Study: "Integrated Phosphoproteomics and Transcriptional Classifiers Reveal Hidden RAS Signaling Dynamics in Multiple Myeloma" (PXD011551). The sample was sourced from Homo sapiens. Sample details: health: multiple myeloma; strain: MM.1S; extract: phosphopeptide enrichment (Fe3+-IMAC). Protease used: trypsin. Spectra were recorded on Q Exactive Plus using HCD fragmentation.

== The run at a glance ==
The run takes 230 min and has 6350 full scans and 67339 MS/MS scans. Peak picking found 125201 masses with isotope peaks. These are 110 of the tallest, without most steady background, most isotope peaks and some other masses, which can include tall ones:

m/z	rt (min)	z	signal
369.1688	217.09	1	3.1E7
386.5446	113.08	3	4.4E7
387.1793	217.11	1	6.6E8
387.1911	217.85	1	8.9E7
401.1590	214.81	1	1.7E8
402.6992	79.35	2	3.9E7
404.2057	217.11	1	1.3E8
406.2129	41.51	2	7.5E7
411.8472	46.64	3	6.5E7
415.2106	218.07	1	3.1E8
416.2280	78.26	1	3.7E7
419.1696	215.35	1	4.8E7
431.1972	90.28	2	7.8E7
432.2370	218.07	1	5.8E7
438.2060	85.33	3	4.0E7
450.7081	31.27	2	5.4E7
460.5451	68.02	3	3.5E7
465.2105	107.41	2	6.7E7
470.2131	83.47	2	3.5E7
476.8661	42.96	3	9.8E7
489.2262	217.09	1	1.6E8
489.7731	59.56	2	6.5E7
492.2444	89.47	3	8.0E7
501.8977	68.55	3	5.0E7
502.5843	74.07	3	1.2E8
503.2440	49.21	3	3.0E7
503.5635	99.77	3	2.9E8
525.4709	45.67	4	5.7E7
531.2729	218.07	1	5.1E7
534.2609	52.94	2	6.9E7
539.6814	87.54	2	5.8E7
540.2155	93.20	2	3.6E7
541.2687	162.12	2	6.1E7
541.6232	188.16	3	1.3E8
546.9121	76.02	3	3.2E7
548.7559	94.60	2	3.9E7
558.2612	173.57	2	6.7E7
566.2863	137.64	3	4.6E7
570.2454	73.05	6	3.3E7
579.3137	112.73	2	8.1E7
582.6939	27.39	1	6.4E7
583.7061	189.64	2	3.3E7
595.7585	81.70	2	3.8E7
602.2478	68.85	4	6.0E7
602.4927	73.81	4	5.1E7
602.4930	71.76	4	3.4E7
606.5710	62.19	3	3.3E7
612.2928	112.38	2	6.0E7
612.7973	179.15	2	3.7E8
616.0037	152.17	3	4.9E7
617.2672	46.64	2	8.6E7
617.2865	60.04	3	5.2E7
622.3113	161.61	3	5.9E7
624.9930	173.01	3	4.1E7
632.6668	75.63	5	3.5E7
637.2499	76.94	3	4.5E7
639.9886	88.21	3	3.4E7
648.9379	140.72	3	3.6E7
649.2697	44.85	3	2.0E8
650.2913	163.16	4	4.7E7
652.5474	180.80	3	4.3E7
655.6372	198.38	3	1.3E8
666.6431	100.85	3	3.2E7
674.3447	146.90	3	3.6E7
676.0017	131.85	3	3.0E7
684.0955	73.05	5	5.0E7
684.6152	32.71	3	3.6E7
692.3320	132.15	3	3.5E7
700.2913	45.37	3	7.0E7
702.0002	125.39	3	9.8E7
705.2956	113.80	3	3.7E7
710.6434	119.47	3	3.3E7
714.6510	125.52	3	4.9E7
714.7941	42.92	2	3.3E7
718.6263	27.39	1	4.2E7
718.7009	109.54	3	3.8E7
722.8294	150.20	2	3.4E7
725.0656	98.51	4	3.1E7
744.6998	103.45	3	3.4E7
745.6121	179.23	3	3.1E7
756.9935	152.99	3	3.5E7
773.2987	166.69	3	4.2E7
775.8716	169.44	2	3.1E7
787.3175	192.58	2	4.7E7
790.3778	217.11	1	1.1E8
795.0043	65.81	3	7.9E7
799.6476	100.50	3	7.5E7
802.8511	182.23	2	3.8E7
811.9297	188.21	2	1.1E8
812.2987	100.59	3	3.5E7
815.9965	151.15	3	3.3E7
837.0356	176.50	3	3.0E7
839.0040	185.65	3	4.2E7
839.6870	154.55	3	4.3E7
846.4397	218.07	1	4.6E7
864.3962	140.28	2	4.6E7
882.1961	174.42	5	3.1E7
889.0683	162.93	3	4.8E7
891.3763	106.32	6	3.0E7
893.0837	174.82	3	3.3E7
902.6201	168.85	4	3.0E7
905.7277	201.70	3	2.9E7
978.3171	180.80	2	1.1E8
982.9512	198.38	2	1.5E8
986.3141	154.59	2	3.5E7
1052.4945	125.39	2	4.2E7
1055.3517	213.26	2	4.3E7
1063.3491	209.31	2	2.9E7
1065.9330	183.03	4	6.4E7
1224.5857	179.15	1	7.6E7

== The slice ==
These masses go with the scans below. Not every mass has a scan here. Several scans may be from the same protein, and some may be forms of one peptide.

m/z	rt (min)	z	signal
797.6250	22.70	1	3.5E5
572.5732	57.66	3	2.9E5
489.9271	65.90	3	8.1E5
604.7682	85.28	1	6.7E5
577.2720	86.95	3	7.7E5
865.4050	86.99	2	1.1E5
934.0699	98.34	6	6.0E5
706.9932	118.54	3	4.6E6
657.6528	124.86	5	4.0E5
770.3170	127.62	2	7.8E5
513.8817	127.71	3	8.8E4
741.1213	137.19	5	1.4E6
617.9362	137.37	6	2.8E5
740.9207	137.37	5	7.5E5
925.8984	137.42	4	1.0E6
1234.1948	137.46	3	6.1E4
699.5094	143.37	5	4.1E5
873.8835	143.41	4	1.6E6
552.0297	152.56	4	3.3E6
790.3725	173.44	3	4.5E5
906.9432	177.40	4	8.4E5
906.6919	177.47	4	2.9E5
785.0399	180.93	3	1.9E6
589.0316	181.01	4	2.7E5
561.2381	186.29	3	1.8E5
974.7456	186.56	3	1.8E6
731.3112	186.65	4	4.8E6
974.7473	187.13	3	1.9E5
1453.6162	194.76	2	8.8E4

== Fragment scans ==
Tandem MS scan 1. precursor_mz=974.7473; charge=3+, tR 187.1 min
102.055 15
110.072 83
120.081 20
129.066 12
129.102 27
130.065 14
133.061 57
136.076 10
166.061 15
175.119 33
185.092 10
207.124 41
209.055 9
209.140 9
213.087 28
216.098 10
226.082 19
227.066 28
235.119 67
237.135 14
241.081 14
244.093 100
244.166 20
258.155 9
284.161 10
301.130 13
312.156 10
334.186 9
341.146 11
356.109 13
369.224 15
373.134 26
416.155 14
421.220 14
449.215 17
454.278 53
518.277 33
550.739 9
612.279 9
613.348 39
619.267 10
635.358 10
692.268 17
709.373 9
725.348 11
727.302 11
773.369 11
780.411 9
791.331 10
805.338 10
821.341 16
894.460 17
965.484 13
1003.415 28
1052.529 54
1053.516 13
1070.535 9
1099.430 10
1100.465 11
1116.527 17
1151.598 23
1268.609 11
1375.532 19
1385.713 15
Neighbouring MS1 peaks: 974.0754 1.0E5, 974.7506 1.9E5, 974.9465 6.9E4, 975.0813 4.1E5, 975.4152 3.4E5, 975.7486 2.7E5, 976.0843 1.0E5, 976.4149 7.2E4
Best match: DQEPDVHYDFEPHVSANAWS(ph)PVM(ox)R
How sure: 85%
Next best: DQEPDVHYDFEPHVS(ph)ANAWSPVM(ox)R (5%)
Fragment matches (top candidate):
| m/z | ion |
|---|---|
| 102.055 | imm E |
| 110.072 | imm H |
| 120.081 | imm F |
| 136.076 | imm Y |
| 175.119 | y1+ |
| 216.098 | a2+ |
| 226.082 | b2-H2O+ |
| 227.066 | b2-NH3+ |
| 244.093 | b2+ |
| 258.155 | y2-CH4SO+ |
| 312.156 | internal PDV |
| 334.186 | internal PHV |
| 356.109 | b3-NH3+ |
| 373.134 | b3+ |
| 416.155 | internal HYD |
| 421.220 | y3+ |
| 449.215 | internal PDVH |
| 454.278 | y4-CH4SO+ |
| 518.277 | y4+ |
| 612.279 | internal PDVHY |
| 725.348 | y13-H3PO4++ |
| 727.302 | internal PDVHYD |
| 773.369 | y6-H3PO4+ |
| 805.338 | b13++ |
| 821.341 | b7+ |
| 1099.430 | b9+ |
| 1116.527 | y10-H3PO4+ |
| 1375.532 | b11+ |

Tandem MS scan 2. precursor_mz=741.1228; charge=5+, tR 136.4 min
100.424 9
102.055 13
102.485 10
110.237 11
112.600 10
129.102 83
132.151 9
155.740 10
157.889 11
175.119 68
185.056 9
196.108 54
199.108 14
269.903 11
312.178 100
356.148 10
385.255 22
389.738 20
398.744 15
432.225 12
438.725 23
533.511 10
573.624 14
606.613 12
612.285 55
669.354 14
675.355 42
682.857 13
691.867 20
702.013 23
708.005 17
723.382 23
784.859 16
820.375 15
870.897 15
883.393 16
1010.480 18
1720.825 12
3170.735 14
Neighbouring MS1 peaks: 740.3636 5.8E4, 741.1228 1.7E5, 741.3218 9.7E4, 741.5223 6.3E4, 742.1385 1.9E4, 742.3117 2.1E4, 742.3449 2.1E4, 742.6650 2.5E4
Best match: KSS(ph)FNVSDVARPEAAGS(ph)PPEEGGC(cam)TEGTPAKDHR with an M+1 precursor
How sure: 25%
Next best: KSSFNVS(ph)DVARPEAAGS(ph)PPEEGGC(cam)TEGTPAKDHR with an M+1 precursor (20%); KS(ph)SFNVSDVARPEAAGS(ph)PPEEGGC(cam)TEGTPAKDHR with an M+1 precursor (10%)
Fragment matches (top candidate):
| m/z | ion |
|---|---|
| 102.055 | imm E |
| 175.119 | y1+ |
| 199.108 | b2-NH3+ |
| 312.178 | y2+ |
| 356.148 | internal PEE |
| 432.225 | b4-H3PO4+ |
| 723.382 | y6+ |
| 784.859 | b14++ |
| 820.375 | b15++ |
| 870.897 | y16++ |
| 883.393 | b17-H3PO4++ |

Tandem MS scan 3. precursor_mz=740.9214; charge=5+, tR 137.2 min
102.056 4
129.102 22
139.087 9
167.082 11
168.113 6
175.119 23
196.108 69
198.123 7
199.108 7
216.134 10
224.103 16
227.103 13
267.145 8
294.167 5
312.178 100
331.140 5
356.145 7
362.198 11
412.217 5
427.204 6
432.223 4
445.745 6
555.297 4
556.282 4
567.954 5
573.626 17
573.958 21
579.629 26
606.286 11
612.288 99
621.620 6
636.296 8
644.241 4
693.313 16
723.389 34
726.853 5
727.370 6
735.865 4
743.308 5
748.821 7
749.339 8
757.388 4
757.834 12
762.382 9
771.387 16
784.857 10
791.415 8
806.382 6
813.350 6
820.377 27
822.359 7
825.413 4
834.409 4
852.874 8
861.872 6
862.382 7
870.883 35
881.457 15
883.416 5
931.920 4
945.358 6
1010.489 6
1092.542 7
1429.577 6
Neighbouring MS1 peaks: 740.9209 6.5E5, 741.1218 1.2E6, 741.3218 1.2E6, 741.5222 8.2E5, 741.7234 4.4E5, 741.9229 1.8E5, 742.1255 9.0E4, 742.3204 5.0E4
Best match: KSS(ph)FNVSDVARPEAAGS(ph)PPEEGGC(cam)TEGTPAKDHR
How sure: 90%
Next best: KS(ph)SFNVSDVARPEAAGS(ph)PPEEGGC(cam)TEGTPAKDHR (5%)
Fragment matches (top candidate):
| m/z | ion |
|---|---|
| 102.056 | imm E |
| 175.119 | y1+ |
| 198.123 | b2-H2O+ |
| 199.108 | b2-NH3+ |
| 216.134 | b2+ |
| 227.103 | internal PE |
| 294.167 | y2-H2O+ |
| 312.178 | y2+ |
| 356.145 | internal PEE |
| 362.198 | y6++ |
| 412.217 | internal PAKD |
| 427.204 | y3+ |
| 432.223 | b4-H3PO4+ |
| 555.297 | y4+ |
| 556.282 | y10++ |
| 636.296 | b11++ |
| 644.241 | b5+ |
| 693.313 | y13++ |
| 723.389 | y6+ |
| 735.865 | b14-H3PO4++ |
| 743.308 | b6+ |
| 749.339 | b13++ |
| 757.834 | y14++ |
| 771.387 | b15-H3PO4++ |
| 784.857 | b14++ |
| 813.350 | y15-H2O++ |
| 820.377 | b15++ |
| 822.359 | y15++ |
| 861.872 | y16-H2O++ |
| 870.883 | y16++ |
| 881.457 | y8+ |
| 931.920 | b18-H3PO4++ |

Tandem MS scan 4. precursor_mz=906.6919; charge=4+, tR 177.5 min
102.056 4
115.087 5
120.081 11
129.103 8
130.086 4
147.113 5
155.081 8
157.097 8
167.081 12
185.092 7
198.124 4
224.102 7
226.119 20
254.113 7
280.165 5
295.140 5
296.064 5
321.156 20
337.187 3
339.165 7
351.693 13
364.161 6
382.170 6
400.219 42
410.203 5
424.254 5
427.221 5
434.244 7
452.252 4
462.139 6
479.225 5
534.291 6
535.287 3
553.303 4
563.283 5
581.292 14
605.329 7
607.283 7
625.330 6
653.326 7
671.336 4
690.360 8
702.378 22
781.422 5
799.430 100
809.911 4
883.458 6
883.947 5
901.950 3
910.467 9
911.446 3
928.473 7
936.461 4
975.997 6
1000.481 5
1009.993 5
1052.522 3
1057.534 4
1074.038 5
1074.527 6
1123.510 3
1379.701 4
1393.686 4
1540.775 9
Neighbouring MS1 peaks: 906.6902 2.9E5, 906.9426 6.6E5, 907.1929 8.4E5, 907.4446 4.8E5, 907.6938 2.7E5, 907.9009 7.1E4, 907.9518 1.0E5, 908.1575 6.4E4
Best match: AGS(ph)PSPQPSGELPRKDGADAVFPGPSLEPPAGSSGVK
How sure: 85%
Next best: AGSPS(ph)PQPSGELPRKDGADAVFPGPSLEPPAGSSGVK (5%)
Fragment matches (top candidate):
| m/z | ion |
|---|---|
| 102.056 | imm E |
| 120.081 | imm F |
| 129.103 | y1-H2O+ |
| 130.086 | y1-NH3+ |
| 147.113 | y1+ |
| 155.081 | internal PG |
| 157.097 | internal GV |
| 167.081 | internal PS-H2O |
| 185.092 | internal PS |
| 198.124 | internal PQ-CO |
| 226.119 | internal PQ |
| 295.140 | b4-H3PO4+ |
| 296.064 | b3+ |
| 339.165 | internal PGPS |
| 351.693 | y8++ |
| 382.170 | b5-H3PO4+ |
| 400.219 | y9++ |
| 410.203 | internal PSPQ |
| 427.221 | internal PSLE |
| 452.252 | internal PGPSL |
| 462.139 | b5-H2O+ |
| 479.225 | b6-H3PO4+ |
| 534.291 | y6+ |
| 581.292 | internal PSGELP |
| 605.329 | y7+ |
| 607.283 | b7-H3PO4+ |
| 690.360 | y15++ |
| 702.378 | y8+ |
| 781.422 | y9-H2O+ |
| 799.430 | y9+ |
| 910.467 | y10-H2O+ |
| 911.446 | y10-NH3+ |
| 928.473 | y10+ |
| 1074.038 | b22-H3PO4++ |

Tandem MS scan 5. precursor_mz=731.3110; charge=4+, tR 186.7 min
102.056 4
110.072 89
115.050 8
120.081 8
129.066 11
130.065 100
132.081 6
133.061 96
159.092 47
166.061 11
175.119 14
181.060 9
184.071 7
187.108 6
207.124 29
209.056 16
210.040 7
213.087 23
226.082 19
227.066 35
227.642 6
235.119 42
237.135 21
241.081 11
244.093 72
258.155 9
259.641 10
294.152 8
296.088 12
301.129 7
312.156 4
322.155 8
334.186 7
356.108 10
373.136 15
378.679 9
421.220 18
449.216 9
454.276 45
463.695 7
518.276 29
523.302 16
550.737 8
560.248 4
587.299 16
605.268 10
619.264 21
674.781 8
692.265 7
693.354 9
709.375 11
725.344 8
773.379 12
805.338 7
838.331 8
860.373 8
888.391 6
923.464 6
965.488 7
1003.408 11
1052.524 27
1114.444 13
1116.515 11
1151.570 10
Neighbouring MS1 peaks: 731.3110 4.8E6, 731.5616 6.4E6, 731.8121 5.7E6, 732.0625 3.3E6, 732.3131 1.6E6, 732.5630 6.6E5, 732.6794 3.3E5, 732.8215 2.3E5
The same neutral mass as scan 1, in a different charge state and at about the same time. Recurring here: scan 1's b2+, b3+, b13++, y1+, y3+ and y4+.
Best match: DQEPDVHYDFEPHVSANAWS(ph)PVM(ox)R
How sure: 90%
Fragment matches:
| m/z | ion |
|---|---|
| 102.056 | imm E |
| 110.072 | imm H |
| 120.081 | imm F |
| 159.092 | imm W |
| 175.119 | y1+ |
| 226.082 | b2-H2O+ |
| 227.066 | b2-NH3+ |
| 227.642 | y4-CH4SO++ |
| 244.093 | b2+ |
| 258.155 | y2-CH4SO+ |
| 259.641 | y4++ |
| 294.152 | y5-H3PO4++ |
| 312.156 | internal PDV |
| 322.155 | y2+ |
| 334.186 | internal PHV |
| 356.108 | b3-NH3+ |
| 373.136 | b3+ |
| 421.220 | y3+ |
| 449.216 | internal PDVH |
| 454.276 | y4-CH4SO+ |
| 518.276 | y4+ |
| 587.299 | y5-H3PO4+ |
| 773.379 | y6-H3PO4+ |
| 805.338 | b13++ |
| 1116.515 | y10-H3PO4+ |

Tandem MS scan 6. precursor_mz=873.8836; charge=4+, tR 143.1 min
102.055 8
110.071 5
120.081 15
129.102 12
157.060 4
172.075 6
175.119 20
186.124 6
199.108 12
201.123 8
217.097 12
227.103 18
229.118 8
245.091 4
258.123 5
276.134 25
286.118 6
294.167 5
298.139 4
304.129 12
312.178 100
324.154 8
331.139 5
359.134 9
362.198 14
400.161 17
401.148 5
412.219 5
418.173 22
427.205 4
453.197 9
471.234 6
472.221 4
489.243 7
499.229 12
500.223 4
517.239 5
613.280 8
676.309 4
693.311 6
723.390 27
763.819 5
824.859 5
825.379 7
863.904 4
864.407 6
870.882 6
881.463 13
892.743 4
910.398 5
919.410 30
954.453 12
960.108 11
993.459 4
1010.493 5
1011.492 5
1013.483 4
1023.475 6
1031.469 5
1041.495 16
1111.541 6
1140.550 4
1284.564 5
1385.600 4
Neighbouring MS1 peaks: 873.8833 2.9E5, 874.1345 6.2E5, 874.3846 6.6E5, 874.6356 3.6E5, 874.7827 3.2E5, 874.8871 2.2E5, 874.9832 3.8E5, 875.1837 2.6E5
Against scan 3, this peptide measures about 208.07 Da lighter. Recurring here: that scan's y1+, y2+, y3+, y6+, y6++, y8+, y13++ and y16++.
Best match: SS(ph)FNVSDVARPEAAGSPPEEGGC(cam)TEGTPAKDHR
How sure: 55%
Next best: S(ph)SFNVSDVARPEAAGSPPEEGGC(cam)TEGTPAKDHR (25%); SSFNVSDVARPEAAGS(ph)PPEEGGC(cam)TEGTPAKDHR (5%)
Fragment matches (top candidate):
| m/z | ion |
|---|---|
| 102.055 | imm E |
| 110.071 | imm H |
| 120.081 | imm F |
| 157.060 | b2-H3PO4+ |
| 175.119 | y1+ |
| 199.108 | internal TP |
| 227.103 | internal PE |
| 294.167 | y2-H2O+ |
| 298.139 | internal PEA |
| 304.129 | b3-H3PO4+ |
| 312.178 | y2+ |
| 324.154 | internal PPE |
| 362.198 | y6++ |
| 412.219 | internal PAKD |
| 418.173 | b4-H3PO4+ |
| 427.205 | y3+ |
| 453.197 | internal PPEE |
| 517.239 | b5-H3PO4+ |
| 613.280 | y17+++ |
| 693.311 | y13++ |
| 723.390 | y6+ |
| 870.882 | y16++ |
| 881.463 | y8+ |
| 892.743 | y26+++ |
| 910.398 | y17-H2O++ |
| 919.410 | y17++ |
| 960.108 | y28+++ |
| 993.459 | y9-NH3+ |
| 1010.493 | y9+ |
| 1011.492 | y9+ M+1 |
| 1111.541 | y10+ |
| 1385.600 | y13+ |

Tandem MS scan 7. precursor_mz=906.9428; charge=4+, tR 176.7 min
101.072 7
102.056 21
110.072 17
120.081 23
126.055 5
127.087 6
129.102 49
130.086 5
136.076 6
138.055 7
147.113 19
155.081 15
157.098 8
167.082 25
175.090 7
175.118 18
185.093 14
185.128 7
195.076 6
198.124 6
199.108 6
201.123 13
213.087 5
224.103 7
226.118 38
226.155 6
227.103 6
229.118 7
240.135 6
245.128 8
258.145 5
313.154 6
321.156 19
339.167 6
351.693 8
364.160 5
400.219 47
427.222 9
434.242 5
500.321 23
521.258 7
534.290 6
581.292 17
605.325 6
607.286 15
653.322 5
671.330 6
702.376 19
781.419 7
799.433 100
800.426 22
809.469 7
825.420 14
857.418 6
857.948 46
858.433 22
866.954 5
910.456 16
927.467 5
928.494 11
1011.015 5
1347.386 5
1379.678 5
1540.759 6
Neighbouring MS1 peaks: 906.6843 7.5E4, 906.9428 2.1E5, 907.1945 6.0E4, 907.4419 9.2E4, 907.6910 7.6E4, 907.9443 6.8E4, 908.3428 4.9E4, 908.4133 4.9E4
Best match: AGSPS(ph)PQPSGELPRKDGADAVFPGPSLEPPAGSSGVK with an M+1 precursor
How sure: 40%
Next best: AGS(ph)PSPQPSGELPRKDGADAVFPGPSLEPPAGSSGVK with an M+1 precursor (15%)
Fragment matches (top candidate):
| m/z | ion |
|---|---|
| 101.072 | a2+ |
| 102.056 | imm E |
| 120.081 | imm F |
| 129.102 | y1-H2O+ |
| 130.086 | y1-NH3+ |
| 147.113 | y1+ |
| 226.118 | internal PAG |
| 313.154 | b4+ |
| 339.167 | internal PGPS |
| 351.693 | y8++ |
| 400.219 | y9++ |
| 427.222 | internal PSLE |
| 534.290 | y6+ |
| 581.292 | internal PSGELP |
| 605.325 | y7+ |
| 607.286 | b7-H3PO4+ |
| 702.376 | y8+ |
| 781.419 | y9-H2O+ |
| 799.433 | y9+ |
| 910.456 | y10-H2O+ |

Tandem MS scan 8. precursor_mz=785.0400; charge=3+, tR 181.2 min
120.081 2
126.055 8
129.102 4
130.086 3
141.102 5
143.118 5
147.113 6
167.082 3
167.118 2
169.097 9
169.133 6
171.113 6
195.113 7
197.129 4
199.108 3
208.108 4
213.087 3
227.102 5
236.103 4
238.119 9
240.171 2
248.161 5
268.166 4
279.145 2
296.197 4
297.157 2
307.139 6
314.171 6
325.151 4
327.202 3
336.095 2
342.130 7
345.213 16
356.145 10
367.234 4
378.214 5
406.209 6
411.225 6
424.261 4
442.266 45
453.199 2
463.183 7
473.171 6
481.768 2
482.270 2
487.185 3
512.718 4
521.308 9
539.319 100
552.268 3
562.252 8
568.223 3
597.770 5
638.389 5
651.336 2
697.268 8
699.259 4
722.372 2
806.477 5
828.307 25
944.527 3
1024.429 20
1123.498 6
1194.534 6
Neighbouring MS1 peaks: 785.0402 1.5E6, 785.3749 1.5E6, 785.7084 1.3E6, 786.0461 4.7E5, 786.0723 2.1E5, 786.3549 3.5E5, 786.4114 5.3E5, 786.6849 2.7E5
Best match: MPDEPEEPVVAVSS(ph)PAVPPPTK
How sure: 75%
Next best: MPDEPEEPVVAVS(ph)SPAVPPPTK (25%)
Fragment matches (top candidate):
| m/z | ion |
|---|---|
| 129.102 | y1-H2O+ |
| 130.086 | y1-NH3+ |
| 141.102 | internal PA-CO |
| 143.118 | internal VA-CO |
| 147.113 | y1+ |
| 167.118 | internal PP-CO |
| 169.097 | internal PA |
| 169.133 | internal PV-CO |
| 171.113 | internal VA |
| 195.113 | internal PP |
| 197.129 | internal PV |
| 199.108 | internal PT |
| 213.087 | internal PD |
| 227.102 | internal EP |
| 248.161 | y2+ |
| 268.166 | internal PAV |
| 296.197 | internal PVV |
| 327.202 | y3-H2O+ |
| 336.095 | internal S(ph)PA |
| 342.130 | internal PDE |
| 345.213 | y3+ |
| 356.145 | internal EPE |
| 367.234 | internal PVVA |
| 442.266 | y4+ |
| 453.199 | internal PEEP |
| 473.171 | b4+ |
| 481.768 | y10-H3PO4++ |
| 482.270 | y10-H3PO4++ M+1 |
| 521.308 | y5-H2O+ |
| 539.319 | y5+ |
| 552.268 | internal PEEPV |
| 568.223 | internal PDEPE |
| 638.389 | y6+ |
| 651.336 | internal PEEPVV |
| 697.268 | internal PDEPEE |
| 699.259 | b6+ |
| 806.477 | y8+ |
| 828.307 | b7+ |
| 1024.429 | b9+ |
| 1123.498 | b10+ |
| 1194.534 | b11+ |

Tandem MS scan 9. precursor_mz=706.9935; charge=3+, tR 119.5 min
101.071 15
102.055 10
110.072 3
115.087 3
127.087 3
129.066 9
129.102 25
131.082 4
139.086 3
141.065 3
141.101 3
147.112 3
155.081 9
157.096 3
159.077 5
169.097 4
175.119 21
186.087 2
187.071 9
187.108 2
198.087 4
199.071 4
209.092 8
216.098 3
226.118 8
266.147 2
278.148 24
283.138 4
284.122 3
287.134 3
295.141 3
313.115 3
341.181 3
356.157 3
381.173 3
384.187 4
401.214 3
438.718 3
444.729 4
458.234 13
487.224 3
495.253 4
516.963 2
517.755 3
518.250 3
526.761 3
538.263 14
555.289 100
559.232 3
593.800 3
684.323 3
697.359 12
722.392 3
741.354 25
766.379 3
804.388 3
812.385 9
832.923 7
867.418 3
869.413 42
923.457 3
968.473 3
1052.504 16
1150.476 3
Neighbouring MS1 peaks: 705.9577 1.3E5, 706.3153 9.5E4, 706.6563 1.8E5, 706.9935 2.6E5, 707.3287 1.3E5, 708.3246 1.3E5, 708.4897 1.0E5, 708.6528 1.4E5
Best match: unassigned

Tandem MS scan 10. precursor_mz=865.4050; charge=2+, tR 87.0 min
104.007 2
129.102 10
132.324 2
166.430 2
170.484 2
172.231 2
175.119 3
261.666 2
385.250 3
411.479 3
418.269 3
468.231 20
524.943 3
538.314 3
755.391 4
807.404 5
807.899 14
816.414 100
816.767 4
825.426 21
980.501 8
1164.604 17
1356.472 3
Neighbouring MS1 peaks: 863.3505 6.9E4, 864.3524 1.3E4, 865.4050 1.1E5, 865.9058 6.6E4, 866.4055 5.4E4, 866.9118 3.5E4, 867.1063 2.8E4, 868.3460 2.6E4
Best match: NRAGS(ph)PSPQPSGELPR
How sure: 85%
Fragment matches:
| m/z | ion |
|---|---|
| 175.119 | y1+ |
| 385.250 | y3+ |
| 468.231 | b5-H3PO4+ |
| 755.391 | y7+ |
| 816.414 | p-H3PO4++ |
| 980.501 | y9+ |
| 1164.604 | y11+ |

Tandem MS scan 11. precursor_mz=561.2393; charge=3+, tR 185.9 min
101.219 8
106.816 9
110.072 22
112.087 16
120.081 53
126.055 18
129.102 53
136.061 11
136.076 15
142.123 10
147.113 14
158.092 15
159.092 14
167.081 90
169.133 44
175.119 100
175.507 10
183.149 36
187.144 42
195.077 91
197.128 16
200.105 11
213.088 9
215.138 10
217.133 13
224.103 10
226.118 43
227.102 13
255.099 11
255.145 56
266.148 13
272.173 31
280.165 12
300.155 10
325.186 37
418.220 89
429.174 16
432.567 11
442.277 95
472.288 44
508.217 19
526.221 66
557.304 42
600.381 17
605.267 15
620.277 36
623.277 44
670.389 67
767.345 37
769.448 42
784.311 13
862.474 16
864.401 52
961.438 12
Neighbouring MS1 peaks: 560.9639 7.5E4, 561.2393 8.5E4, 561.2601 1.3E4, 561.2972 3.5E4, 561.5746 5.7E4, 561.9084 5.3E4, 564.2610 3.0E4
Best match: SGTNS(ph)PPPPFSDWGR
How sure: 80%
Next best: S(ph)GTNSPPPPFSDWGR (15%); SGT(ph)NSPPPPFSDWGR (5%)
Fragment matches (top candidate):
| m/z | ion |
|---|---|
| 112.087 | imm R-NH3 |
| 120.081 | imm F |
| 158.092 | y1-NH3+ |
| 159.092 | imm W |
| 175.119 | y1+ |
| 418.220 | y3+ |
| 429.174 | b5-H3PO4+ |
| 526.221 | b6-H3PO4+ |
| 620.277 | y5+ |
| 623.277 | b7-H3PO4+ |
| 767.345 | y6+ |
| 864.401 | y7+ |
| 961.438 | y8+ |

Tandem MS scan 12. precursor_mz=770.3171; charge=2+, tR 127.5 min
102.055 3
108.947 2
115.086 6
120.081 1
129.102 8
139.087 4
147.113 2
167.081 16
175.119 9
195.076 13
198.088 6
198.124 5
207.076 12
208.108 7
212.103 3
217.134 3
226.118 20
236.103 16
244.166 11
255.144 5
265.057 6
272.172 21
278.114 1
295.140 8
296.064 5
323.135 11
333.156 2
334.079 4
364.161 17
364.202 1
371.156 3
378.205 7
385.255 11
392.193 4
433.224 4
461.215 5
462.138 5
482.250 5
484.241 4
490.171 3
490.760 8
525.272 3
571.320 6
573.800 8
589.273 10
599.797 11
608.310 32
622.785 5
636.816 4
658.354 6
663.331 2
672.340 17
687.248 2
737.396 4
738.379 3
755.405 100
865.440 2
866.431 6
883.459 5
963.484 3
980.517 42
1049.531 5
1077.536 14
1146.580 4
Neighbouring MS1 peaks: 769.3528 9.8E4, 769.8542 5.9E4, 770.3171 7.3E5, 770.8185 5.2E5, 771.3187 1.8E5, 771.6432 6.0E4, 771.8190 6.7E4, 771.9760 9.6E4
Compared with scan 10, the neutral mass is about 190.18 Da lighter. Recurring here: that scan's y1+, y3+, y7+ and y9+.
Best match: AGS(ph)PS(ph)PQPSGELPR
How sure: 99%
Fragment matches:
| m/z | ion |
|---|---|
| 102.055 | imm E |
| 175.119 | y1+ |
| 198.088 | b3-H3PO4+ |
| 198.124 | internal PQ-CO |
| 226.118 | internal PQ |
| 255.144 | y2-NH3+ |
| 265.057 | internal S(ph)P |
| 272.172 | y2+ |
| 295.140 | b4-H3PO4+ |
| 296.064 | b3+ |
| 371.156 | internal PSGE |
| 378.205 | y7++ |
| 385.255 | y3+ |
| 462.138 | b5-H3PO4+ |
| 482.250 | y9-NH3++ |
| 484.241 | internal PSGEL |
| 490.171 | internal PS(ph)PQ |
| 490.760 | y9++ |
| 525.272 | y10-H3PO4++ |
| 571.320 | y5+ |
| 573.800 | y11-H3PO4++ |
| 622.785 | y11++ |
| 658.354 | y6+ |
| 687.248 | b7-H3PO4+ |
| 737.396 | y7-H2O+ |
| 738.379 | y7-NH3+ |
| 755.405 | y7+ |
| 866.431 | y8-NH3+ |
| 883.459 | y8+ |
| 963.484 | y9-NH3+ |
| 980.517 | y9+ |
| 1049.531 | y10-H3PO4+ |
| 1146.580 | y11-H3PO4+ |

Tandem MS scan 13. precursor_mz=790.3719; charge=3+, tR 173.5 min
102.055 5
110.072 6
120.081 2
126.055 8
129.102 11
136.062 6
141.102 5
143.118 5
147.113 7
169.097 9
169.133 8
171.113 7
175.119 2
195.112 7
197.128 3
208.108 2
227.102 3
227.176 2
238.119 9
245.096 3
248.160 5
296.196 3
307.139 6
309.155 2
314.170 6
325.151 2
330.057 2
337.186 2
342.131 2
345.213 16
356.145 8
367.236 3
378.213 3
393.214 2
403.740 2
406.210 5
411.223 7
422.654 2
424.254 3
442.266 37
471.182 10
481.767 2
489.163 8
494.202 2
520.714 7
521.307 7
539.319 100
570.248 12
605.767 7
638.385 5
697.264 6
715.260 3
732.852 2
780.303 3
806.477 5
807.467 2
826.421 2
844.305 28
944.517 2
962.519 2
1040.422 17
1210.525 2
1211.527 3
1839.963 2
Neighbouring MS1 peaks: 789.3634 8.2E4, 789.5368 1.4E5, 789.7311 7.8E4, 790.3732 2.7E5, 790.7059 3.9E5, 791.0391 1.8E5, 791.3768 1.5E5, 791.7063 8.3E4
Best match: M(ox)PDEPEEPVVAVSS(ph)PAVPPPTK
How sure: 70%
Next best: M(ox)PDEPEEPVVAVS(ph)SPAVPPPTK (25%)
Fragment matches (top candidate):
| m/z | ion |
|---|---|
| 102.055 | imm E |
| 129.102 | y1-H2O+ |
| 141.102 | internal PA-CO |
| 143.118 | internal VA-CO |
| 147.113 | y1+ |
| 169.097 | internal PA |
| 169.133 | internal PV-CO |
| 171.113 | internal VA |
| 195.112 | internal PP |
| 197.128 | internal PV |
| 227.102 | internal EP |
| 245.096 | b2+ |
| 248.160 | y2+ |
| 296.196 | internal PVV |
| 342.131 | internal PDE |
| 345.213 | y3+ |
| 356.145 | internal EPE |
| 367.236 | internal PVVA |
| 393.214 | internal PPPT |
| 403.740 | y8++ |
| 424.254 | y4-H2O+ |
| 442.266 | y4+ |
| 481.767 | y10-H3PO4++ |
| 489.163 | b4+ |
| 521.307 | y5-H2O+ |
| 539.319 | y5+ |
| 638.385 | y6+ |
| 697.264 | internal PDEPEE |
| 715.260 | b6+ |
| 780.303 | b7-CH4SO+ |
| 806.477 | y8+ |
| 844.305 | b7+ |
| 962.519 | y10-H3PO4+ |
| 1040.422 | b9+ |
| 1210.525 | b11+ |
| 1211.527 | b11+ M+1 |

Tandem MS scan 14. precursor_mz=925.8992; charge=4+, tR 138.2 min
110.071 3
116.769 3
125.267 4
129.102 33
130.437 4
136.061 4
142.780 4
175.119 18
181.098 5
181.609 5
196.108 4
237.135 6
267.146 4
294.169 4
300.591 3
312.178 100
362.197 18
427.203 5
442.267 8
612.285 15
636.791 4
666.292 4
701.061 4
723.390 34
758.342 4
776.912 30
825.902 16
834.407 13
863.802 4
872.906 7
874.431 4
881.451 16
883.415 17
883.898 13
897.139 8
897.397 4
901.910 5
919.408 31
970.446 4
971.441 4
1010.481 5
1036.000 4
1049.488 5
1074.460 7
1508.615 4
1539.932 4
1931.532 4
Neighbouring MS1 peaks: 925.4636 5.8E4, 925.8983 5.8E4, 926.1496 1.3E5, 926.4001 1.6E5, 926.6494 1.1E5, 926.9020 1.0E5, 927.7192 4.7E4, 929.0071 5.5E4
Best match: KS(ph)SFNVSDVARPEAAGS(ph)PPEEGGC(cam)TEGTPAKDHR
How sure: 20%
Next best: KSS(ph)FNVSDVARPEAAGS(ph)PPEEGGC(cam)TEGTPAKDHR (20%); KSSFNVS(ph)DVARPEAAGS(ph)PPEEGGC(cam)TEGTPAKDHR (15%)
Fragment matches (top candidate):
| m/z | ion |
|---|---|
| 110.071 | imm H |
| 175.119 | y1+ |
| 294.169 | y2-H2O+ |
| 312.178 | y2+ |
| 362.197 | y6++ |
| 427.203 | y3+ |
| 723.390 | y6+ |
| 881.451 | y8+ |
| 919.408 | y17++ |
| 1010.481 | y9+ |

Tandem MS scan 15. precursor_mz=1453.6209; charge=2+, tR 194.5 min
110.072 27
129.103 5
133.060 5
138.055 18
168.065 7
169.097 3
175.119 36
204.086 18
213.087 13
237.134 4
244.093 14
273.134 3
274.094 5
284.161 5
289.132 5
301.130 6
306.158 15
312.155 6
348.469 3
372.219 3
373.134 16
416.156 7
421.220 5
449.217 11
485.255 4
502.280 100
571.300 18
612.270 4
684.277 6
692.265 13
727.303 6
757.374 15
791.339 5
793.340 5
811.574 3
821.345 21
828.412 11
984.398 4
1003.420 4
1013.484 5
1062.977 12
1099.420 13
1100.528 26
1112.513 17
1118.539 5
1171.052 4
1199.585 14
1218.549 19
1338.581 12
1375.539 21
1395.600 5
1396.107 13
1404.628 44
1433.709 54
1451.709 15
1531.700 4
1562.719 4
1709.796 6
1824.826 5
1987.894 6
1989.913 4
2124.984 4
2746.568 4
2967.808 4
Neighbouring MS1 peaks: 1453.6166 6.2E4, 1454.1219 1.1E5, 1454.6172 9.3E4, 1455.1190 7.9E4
Compared with scan 5, the neutral mass is about 15.99 Da lighter. Shared peaks include that scan's b2+, b3+ and y1+. Moved by the same mass: that scan's y4+ to 502.280.
Best match: DQEPDVHYDFEPHVSANAWS(ph)PVMR
How sure: 99%
Fragment matches:
| m/z | ion |
|---|---|
| 110.072 | imm H |
| 175.119 | y1+ |
| 213.087 | internal PD |
| 237.134 | internal VH |
| 244.093 | b2+ |
| 273.134 | internal HY-CO |
| 289.132 | y2-NH3+ |
| 301.130 | internal HY |
| 306.158 | y2+ |
| 312.155 | internal PDV |
| 373.134 | b3+ |
| 416.156 | internal HYD |
| 421.220 | internal PHVS |
| 449.217 | internal PDVH |
| 485.255 | y4-NH3+ |
| 502.280 | y4+ |
| 571.300 | y5-H3PO4+ |
| 684.277 | b6+ |
| 727.303 | internal PDVHYD |
| 757.374 | y6-H3PO4+ |
| 793.340 | a7+ |
| 821.345 | b7+ |
| 828.412 | y7-H3PO4+ |
| 984.398 | b8+ |
| 1013.484 | y9-H3PO4+ |
| 1062.977 | y18-H3PO4++ |
| 1099.420 | b9+ |
| 1100.528 | y10-H3PO4+ |
| 1112.513 | y19-H3PO4++ |
| 1199.585 | y11-H3PO4+ |
| 1218.549 | y21-H3PO4++ |
| 1375.539 | b11+ |
| 1396.107 | y23++ |
| 1404.628 | p-H3PO4++ |
| 1433.709 | y13-H3PO4+ |
| 1531.700 | y13+ |
| 1709.796 | y15-H3PO4+ |
| 1824.826 | y16-H3PO4+ |
| 1987.894 | y17-H3PO4+ |
| 2124.984 | y18-H3PO4+ |

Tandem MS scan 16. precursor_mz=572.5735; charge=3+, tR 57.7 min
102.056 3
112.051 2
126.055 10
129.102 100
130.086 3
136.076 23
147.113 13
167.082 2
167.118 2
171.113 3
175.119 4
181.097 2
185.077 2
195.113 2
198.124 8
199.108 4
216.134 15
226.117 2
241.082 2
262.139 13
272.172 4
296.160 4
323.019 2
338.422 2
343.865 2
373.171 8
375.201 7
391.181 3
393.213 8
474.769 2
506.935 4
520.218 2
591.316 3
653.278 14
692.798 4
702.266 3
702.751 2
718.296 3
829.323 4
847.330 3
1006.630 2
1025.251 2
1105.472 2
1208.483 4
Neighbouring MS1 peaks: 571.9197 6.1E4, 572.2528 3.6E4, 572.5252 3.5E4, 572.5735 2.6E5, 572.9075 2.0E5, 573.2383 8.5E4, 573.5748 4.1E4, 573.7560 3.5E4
Best match: SKPPPTYES(ph)EEEDK
How sure: 90%
Next best: SKPPPT(ph)YESEEEDK (10%)
Fragment matches (top candidate):
| m/z | ion |
|---|---|
| 102.056 | imm E |
| 129.102 | y1-H2O+ |
| 130.086 | y1-NH3+ |
| 136.076 | imm Y |
| 147.113 | y1+ |
| 167.118 | internal PP-CO |
| 195.113 | internal PP |
| 198.124 | b2-H2O+ |
| 199.108 | b2-NH3+ |
| 216.134 | b2+ |
| 262.139 | y2+ |
| 296.160 | b3-NH3+ |
| 373.171 | y3-H2O+ |
| 391.181 | y3+ |
| 393.213 | b4-NH3+ |
| 520.218 | y4+ |
| 591.316 | b6-NH3+ |
| 653.278 | y11-H3PO4++ |
| 702.266 | y11++ |
| 718.296 | y6-H3PO4+ |
| 847.330 | y7-H3PO4+ |
| 1208.483 | y10-H3PO4+ |

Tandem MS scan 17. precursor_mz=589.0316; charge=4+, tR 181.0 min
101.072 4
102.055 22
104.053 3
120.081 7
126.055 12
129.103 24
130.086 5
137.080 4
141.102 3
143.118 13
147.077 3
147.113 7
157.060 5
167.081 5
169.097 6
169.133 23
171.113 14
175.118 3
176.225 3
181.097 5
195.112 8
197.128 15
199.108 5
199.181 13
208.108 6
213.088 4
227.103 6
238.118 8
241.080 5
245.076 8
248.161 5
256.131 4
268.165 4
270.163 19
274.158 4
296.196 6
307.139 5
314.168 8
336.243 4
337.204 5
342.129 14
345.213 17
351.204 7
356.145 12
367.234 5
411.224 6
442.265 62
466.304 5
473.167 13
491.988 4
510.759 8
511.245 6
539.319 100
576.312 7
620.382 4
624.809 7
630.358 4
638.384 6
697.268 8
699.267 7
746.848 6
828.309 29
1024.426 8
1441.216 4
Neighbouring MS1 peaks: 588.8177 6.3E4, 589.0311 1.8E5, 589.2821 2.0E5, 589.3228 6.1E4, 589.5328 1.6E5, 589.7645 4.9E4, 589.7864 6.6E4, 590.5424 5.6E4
Best match: MPDEPEEPVVAVSS(ph)PAVPPPTK
How sure: 55%
Next best: MPDEPEEPVVAVS(ph)SPAVPPPTK (35%)
Fragment matches (top candidate):
| m/z | ion |
|---|---|
| 102.055 | imm E |
| 104.053 | imm M |
| 129.103 | y1-H2O+ |
| 130.086 | y1-NH3+ |
| 141.102 | internal PA-CO |
| 143.118 | internal VA-CO |
| 147.113 | y1+ |
| 169.097 | internal PA |
| 169.133 | internal PV-CO |
| 171.113 | internal VA |
| 181.097 | internal PT-H2O |
| 195.112 | internal PP |
| 197.128 | internal PV |
| 199.108 | internal PT |
| 213.088 | internal PD |
| 227.103 | internal EP |
| 245.076 | internal DE |
| 248.161 | y2+ |
| 268.165 | internal PAV |
| 270.163 | y5++ |
| 296.196 | internal PVV |
| 342.129 | internal PDE |
| 345.213 | y3+ |
| 356.145 | internal EPE |
| 367.234 | internal PVVA |
| 442.265 | y4+ |
| 466.304 | internal PVVAV |
| 473.167 | b4+ |
| 539.319 | y5+ |
| 620.382 | y6-H2O+ |
| 638.384 | y6+ |
| 697.268 | internal PDEPEE |
| 699.267 | b6+ |
| 828.309 | b7+ |
| 1024.426 | b9+ |

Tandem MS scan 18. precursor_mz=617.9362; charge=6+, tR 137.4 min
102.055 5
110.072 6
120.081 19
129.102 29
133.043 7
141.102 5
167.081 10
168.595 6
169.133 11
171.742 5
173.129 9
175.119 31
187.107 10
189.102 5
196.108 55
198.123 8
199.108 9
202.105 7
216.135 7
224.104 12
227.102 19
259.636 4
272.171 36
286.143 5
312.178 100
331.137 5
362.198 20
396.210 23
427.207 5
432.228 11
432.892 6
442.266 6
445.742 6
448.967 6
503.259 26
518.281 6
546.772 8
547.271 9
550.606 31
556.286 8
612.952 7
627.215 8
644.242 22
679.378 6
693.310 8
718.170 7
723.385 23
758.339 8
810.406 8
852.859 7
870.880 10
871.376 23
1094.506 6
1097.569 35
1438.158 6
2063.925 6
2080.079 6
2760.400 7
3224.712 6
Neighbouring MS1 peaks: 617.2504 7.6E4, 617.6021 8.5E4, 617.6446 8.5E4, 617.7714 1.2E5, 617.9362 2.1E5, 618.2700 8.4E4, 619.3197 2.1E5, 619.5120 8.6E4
Best match: KSS(ph)FNVSDVARPEAAGS(ph)PPEEGGC(cam)TEGTPAKDHR with an M+2 precursor
How sure: 60%
Next best: KSS(ph)FNVS(ph)DVARPEAAGSPPEEGGC(cam)TEGTPAKDHR with an M+2 precursor (20%); KS(ph)SFNVSDVARPEAAGS(ph)PPEEGGC(cam)TEGTPAKDHR with an M+2 precursor (5%)
Fragment matches (top candidate):
| m/z | ion |
|---|---|
| 102.055 | imm E |
| 110.072 | imm H |
| 120.081 | imm F |
| 133.043 | imm C(cam) |
| 175.119 | y1+ |
| 198.123 | b2-H2O+ |
| 199.108 | b2-NH3+ |
| 216.135 | b2+ |
| 312.178 | y2+ |
| 362.198 | y6++ |
| 427.207 | y3+ |
| 432.228 | b4-H3PO4+ |
| 547.271 | y10-H2O++ |
| 556.286 | y10++ |
| 627.215 | b5-NH3+ |
| 644.242 | b5+ |
| 693.310 | y13++ |
| 723.385 | y6+ |
| 870.880 | y16++ |
| 871.376 | y16++ M+1 |
| 1094.506 | y10-NH3+ |

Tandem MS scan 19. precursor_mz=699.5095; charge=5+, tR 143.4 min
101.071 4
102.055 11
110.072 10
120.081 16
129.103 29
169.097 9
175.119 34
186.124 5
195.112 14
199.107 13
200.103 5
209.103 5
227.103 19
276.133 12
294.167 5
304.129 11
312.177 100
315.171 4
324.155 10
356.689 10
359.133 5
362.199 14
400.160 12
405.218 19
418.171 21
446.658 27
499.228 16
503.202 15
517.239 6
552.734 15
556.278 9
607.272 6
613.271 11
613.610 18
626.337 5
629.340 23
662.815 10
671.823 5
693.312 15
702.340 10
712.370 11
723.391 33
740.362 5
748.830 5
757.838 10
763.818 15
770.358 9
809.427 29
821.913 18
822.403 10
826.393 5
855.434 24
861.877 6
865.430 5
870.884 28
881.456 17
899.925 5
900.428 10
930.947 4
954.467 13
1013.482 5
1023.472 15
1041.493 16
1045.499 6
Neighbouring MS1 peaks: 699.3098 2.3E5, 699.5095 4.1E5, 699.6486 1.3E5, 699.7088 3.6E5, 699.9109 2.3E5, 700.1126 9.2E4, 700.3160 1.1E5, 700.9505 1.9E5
Best match: SS(ph)FNVSDVARPEAAGSPPEEGGC(cam)TEGTPAKDHR with an M+1 precursor
How sure: 45%
Next best: S(ph)SFNVSDVARPEAAGSPPEEGGC(cam)TEGTPAKDHR with an M+1 precursor (40%)
Fragment matches (top candidate):
| m/z | ion |
|---|---|
| 102.055 | imm E |
| 110.072 | imm H |
| 120.081 | imm F |
| 169.097 | internal PA |
| 175.119 | y1+ |
| 195.112 | internal PP |
| 199.107 | internal TP |
| 200.103 | internal AAG |
| 227.103 | internal PE |
| 294.167 | y2-H2O+ |
| 304.129 | b3-H3PO4+ |
| 312.177 | y2+ |
| 324.155 | internal PPE |
| 362.199 | y6++ |
| 418.171 | b4-H3PO4+ |
| 517.239 | b5-H3PO4+ |
| 556.278 | y10++ |
| 613.271 | y17+++ |
| 613.610 | y17+++ M+1 |
| 626.337 | y5+ |
| 671.823 | b13-H3PO4++ |
| 693.312 | y13++ |
| 723.391 | y6+ |
| 748.830 | y14-H2O++ |
| 757.838 | y14++ |
| 861.877 | y16-H2O++ |
| 870.884 | y16++ |
| 881.456 | y8+ |
| 1045.499 | b10-H3PO4+ |

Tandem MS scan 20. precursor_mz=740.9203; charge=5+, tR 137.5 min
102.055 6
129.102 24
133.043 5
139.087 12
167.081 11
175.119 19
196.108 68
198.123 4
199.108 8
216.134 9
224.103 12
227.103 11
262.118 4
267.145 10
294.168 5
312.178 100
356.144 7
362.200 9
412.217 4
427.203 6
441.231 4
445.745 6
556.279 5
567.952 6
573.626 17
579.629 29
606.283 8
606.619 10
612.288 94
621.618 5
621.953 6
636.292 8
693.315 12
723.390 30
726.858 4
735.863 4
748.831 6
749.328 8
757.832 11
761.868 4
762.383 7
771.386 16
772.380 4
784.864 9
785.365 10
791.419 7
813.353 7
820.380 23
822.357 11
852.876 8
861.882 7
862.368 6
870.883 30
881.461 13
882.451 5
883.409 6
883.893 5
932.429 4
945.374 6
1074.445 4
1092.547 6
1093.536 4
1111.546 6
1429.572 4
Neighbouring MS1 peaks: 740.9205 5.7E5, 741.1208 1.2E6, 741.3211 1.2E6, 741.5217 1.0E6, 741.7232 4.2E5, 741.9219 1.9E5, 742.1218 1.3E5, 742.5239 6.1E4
Same precursor as scan 3 and at about the same time. Shared peaks include scan 3's y6+, y6++, y8+, y10++, y13++, y14++, y15++ and y16++.
Best match: KSS(ph)FNVSDVARPEAAGS(ph)PPEEGGC(cam)TEGTPAKDHR
How sure: 55%
Next best: KSSFNVS(ph)DVARPEAAGS(ph)PPEEGGC(cam)TEGTPAKDHR (40%)
Fragment matches (top candidate):
| m/z | ion |
|---|---|
| 102.055 | imm E |
| 133.043 | imm C(cam) |
| 175.119 | y1+ |
| 198.123 | b2-H2O+ |
| 199.108 | b2-NH3+ |
| 216.134 | b2+ |
| 227.103 | internal PE |
| 262.118 | internal FN |
| 294.168 | y2-H2O+ |
| 312.178 | y2+ |
| 356.144 | internal PEE |
| 362.200 | y6++ |
| 412.217 | internal PAKD |
| 427.203 | y3+ |
| 441.231 | y8++ |
| 556.279 | y10++ |
| 636.292 | b11++ |
| 693.315 | y13++ |
| 723.390 | y6+ |
| 735.863 | b14-H3PO4++ |
| 748.831 | y14-H2O++ |
| 749.328 | b13++ |
| 757.832 | y14++ |
| 771.386 | b15-H3PO4++ |
| 784.864 | b14++ |
| 785.365 | b14++ M+1 |
| 813.353 | y15-H2O++ |
| 820.380 | b15++ |
| 822.357 | y15++ |
| 861.882 | y16-H2O++ |
| 862.368 | y16-NH3++ |
| 870.883 | y16++ |
| 881.461 | y8+ |
| 883.409 | b17-H3PO4++ |
| 945.374 | b8+ |
| 1093.536 | y10-H2O+ |
| 1111.546 | y10+ |

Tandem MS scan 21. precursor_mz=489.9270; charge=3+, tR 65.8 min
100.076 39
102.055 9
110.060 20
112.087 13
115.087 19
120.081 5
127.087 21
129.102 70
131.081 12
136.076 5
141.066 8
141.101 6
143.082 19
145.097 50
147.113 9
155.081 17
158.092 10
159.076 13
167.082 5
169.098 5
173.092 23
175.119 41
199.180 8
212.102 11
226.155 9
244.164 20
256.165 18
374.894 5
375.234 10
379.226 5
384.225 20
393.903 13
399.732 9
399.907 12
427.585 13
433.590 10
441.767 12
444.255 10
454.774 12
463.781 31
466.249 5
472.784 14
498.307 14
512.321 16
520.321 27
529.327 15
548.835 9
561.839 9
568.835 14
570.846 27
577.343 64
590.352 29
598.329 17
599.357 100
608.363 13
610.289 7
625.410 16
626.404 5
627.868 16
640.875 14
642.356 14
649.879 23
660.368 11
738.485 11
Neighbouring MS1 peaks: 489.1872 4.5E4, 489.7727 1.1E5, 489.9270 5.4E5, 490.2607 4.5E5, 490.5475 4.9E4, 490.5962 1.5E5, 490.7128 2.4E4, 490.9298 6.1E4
Best match: ATGTLKRPT(ph)SLSR
How sure: 45%
Next best: ATGT(ph)LKRPTSLSR (40%); ATGTLKRPTS(ph)LSR (15%)
Fragment matches (top candidate):
| m/z | ion |
|---|---|
| 112.087 | imm R-NH3 |
| 145.097 | a2+ |
| 155.081 | b2-H2O+ |
| 158.092 | y1-NH3+ |
| 173.092 | b2+ |
| 175.119 | y1+ |
| 212.102 | b3-H2O+ |
| 375.234 | y3+ |
| 399.732 | y7-H3PO4++ |
| 444.255 | y4-H2O+ |
| 454.774 | b9-H3PO4++ |
| 463.781 | y8-H3PO4++ |
| 466.249 | y12+++ |
| 520.321 | y9-H3PO4++ |
| 570.846 | y10-H3PO4++ |
| 599.357 | y11-H3PO4++ |
| 642.356 | y6-H3PO4+ |
| 649.879 | y12-H3PO4++ |

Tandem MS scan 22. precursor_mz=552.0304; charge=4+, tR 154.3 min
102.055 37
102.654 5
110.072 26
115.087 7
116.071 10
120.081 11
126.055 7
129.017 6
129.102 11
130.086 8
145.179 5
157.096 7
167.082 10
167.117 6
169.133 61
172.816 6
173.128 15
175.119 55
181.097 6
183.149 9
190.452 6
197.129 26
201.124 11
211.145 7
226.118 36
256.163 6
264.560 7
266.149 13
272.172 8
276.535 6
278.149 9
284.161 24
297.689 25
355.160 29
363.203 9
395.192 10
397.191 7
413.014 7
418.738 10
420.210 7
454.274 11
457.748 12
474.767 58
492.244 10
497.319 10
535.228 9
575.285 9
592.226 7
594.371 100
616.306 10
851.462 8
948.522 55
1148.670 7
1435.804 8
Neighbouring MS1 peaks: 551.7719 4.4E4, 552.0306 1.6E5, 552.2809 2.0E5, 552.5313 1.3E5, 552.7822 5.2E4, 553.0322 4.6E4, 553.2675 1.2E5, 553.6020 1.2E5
Best match: unidentified

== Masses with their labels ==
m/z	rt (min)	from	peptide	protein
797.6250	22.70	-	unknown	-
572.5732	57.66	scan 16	SKPPPTYES(ph)EEEDK (site uncertain)	BRD4
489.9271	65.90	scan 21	ATGTLKRPT(ph)SLSR (site uncertain)	ARHGAP45
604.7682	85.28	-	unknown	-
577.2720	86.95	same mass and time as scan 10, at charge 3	NRAGS(ph)PSPQPSGELPR	ARHGAP45
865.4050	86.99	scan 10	NRAGS(ph)PSPQPSGELPR	ARHGAP45
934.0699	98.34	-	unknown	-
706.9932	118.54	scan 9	unknown	-
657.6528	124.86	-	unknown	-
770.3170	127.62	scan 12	AGS(ph)PS(ph)PQPSGELPR	ARHGAP45
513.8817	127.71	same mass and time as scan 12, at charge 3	AGS(ph)PS(ph)PQPSGELPR	ARHGAP45
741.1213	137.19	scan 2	KSS(ph)FNVSDVARPEAAGS(ph)PPEEGGC(cam)TEGTPAKDHR with an M+1 precursor (only a guess)	ARHGAP45, if the peptide is right
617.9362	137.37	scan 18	KSS(ph)FNVSDVARPEAAGS(ph)PPEEGGC(cam)TEGTPAKDHR with an M+2 precursor (site uncertain)	ARHGAP45
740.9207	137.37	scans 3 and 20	KSS(ph)FNVSDVARPEAAGS(ph)PPEEGGC(cam)TEGTPAKDHR (site uncertain)	ARHGAP45
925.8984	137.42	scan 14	KS(ph)SFNVSDVARPEAAGS(ph)PPEEGGC(cam)TEGTPAKDHR (only a guess)	ARHGAP45, if the peptide is right
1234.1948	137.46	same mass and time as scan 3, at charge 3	KSS(ph)FNVSDVARPEAAGS(ph)PPEEGGC(cam)TEGTPAKDHR (site uncertain)	ARHGAP45
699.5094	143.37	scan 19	SS(ph)FNVSDVARPEAAGSPPEEGGC(cam)TEGTPAKDHR with an M+1 precursor (site uncertain)	ARHGAP45
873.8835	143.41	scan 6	SS(ph)FNVSDVARPEAAGSPPEEGGC(cam)TEGTPAKDHR (site uncertain)	ARHGAP45
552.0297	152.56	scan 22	unknown	-
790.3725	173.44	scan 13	M(ox)PDEPEEPVVAVSS(ph)PAVPPPTK (site uncertain)	BRD4
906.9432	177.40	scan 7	AGSPS(ph)PQPSGELPRKDGADAVFPGPSLEPPAGSSGVK with an M+1 precursor (only a guess)	ARHGAP45, if the peptide is right
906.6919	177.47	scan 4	AGS(ph)PSPQPSGELPRKDGADAVFPGPSLEPPAGSSGVK (site uncertain)	ARHGAP45
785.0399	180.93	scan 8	MPDEPEEPVVAVSS(ph)PAVPPPTK (site uncertain)	BRD4
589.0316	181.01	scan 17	MPDEPEEPVVAVSS(ph)PAVPPPTK (site uncertain)	BRD4
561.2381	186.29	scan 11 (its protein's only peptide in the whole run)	SGTNS(ph)PPPPFSDWGR (site uncertain)	FBXO4 (rests on one peptide)
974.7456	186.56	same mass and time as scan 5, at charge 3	DQEPDVHYDFEPHVSANAWS(ph)PVM(ox)R	ARHGAP45
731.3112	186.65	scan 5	DQEPDVHYDFEPHVSANAWS(ph)PVM(ox)R	ARHGAP45
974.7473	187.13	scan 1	DQEPDVHYDFEPHVSANAWS(ph)PVM(ox)R (site uncertain)	ARHGAP45
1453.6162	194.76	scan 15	DQEPDVHYDFEPHVSANAWS(ph)PVMR	ARHGAP45

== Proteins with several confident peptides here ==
- Scans 1, 3, 4, 5, 6, 10, 12, 15, 18, 19, 20 and 21: 7 peptides of Rho GTPase-activating protein 45 (ARHGAP45, Q92619). These scans cover residues 19-70, 550-573 and 576-609 of its 1136 residues. Scans 2, 7 and 14 may belong here too.
- Scans 8, 13, 16 and 17: 2 peptides of Bromodomain-containing protein 4 (BRD4, O60885). These scans cover residues 457-478 and 593-606 of its 1362 residues.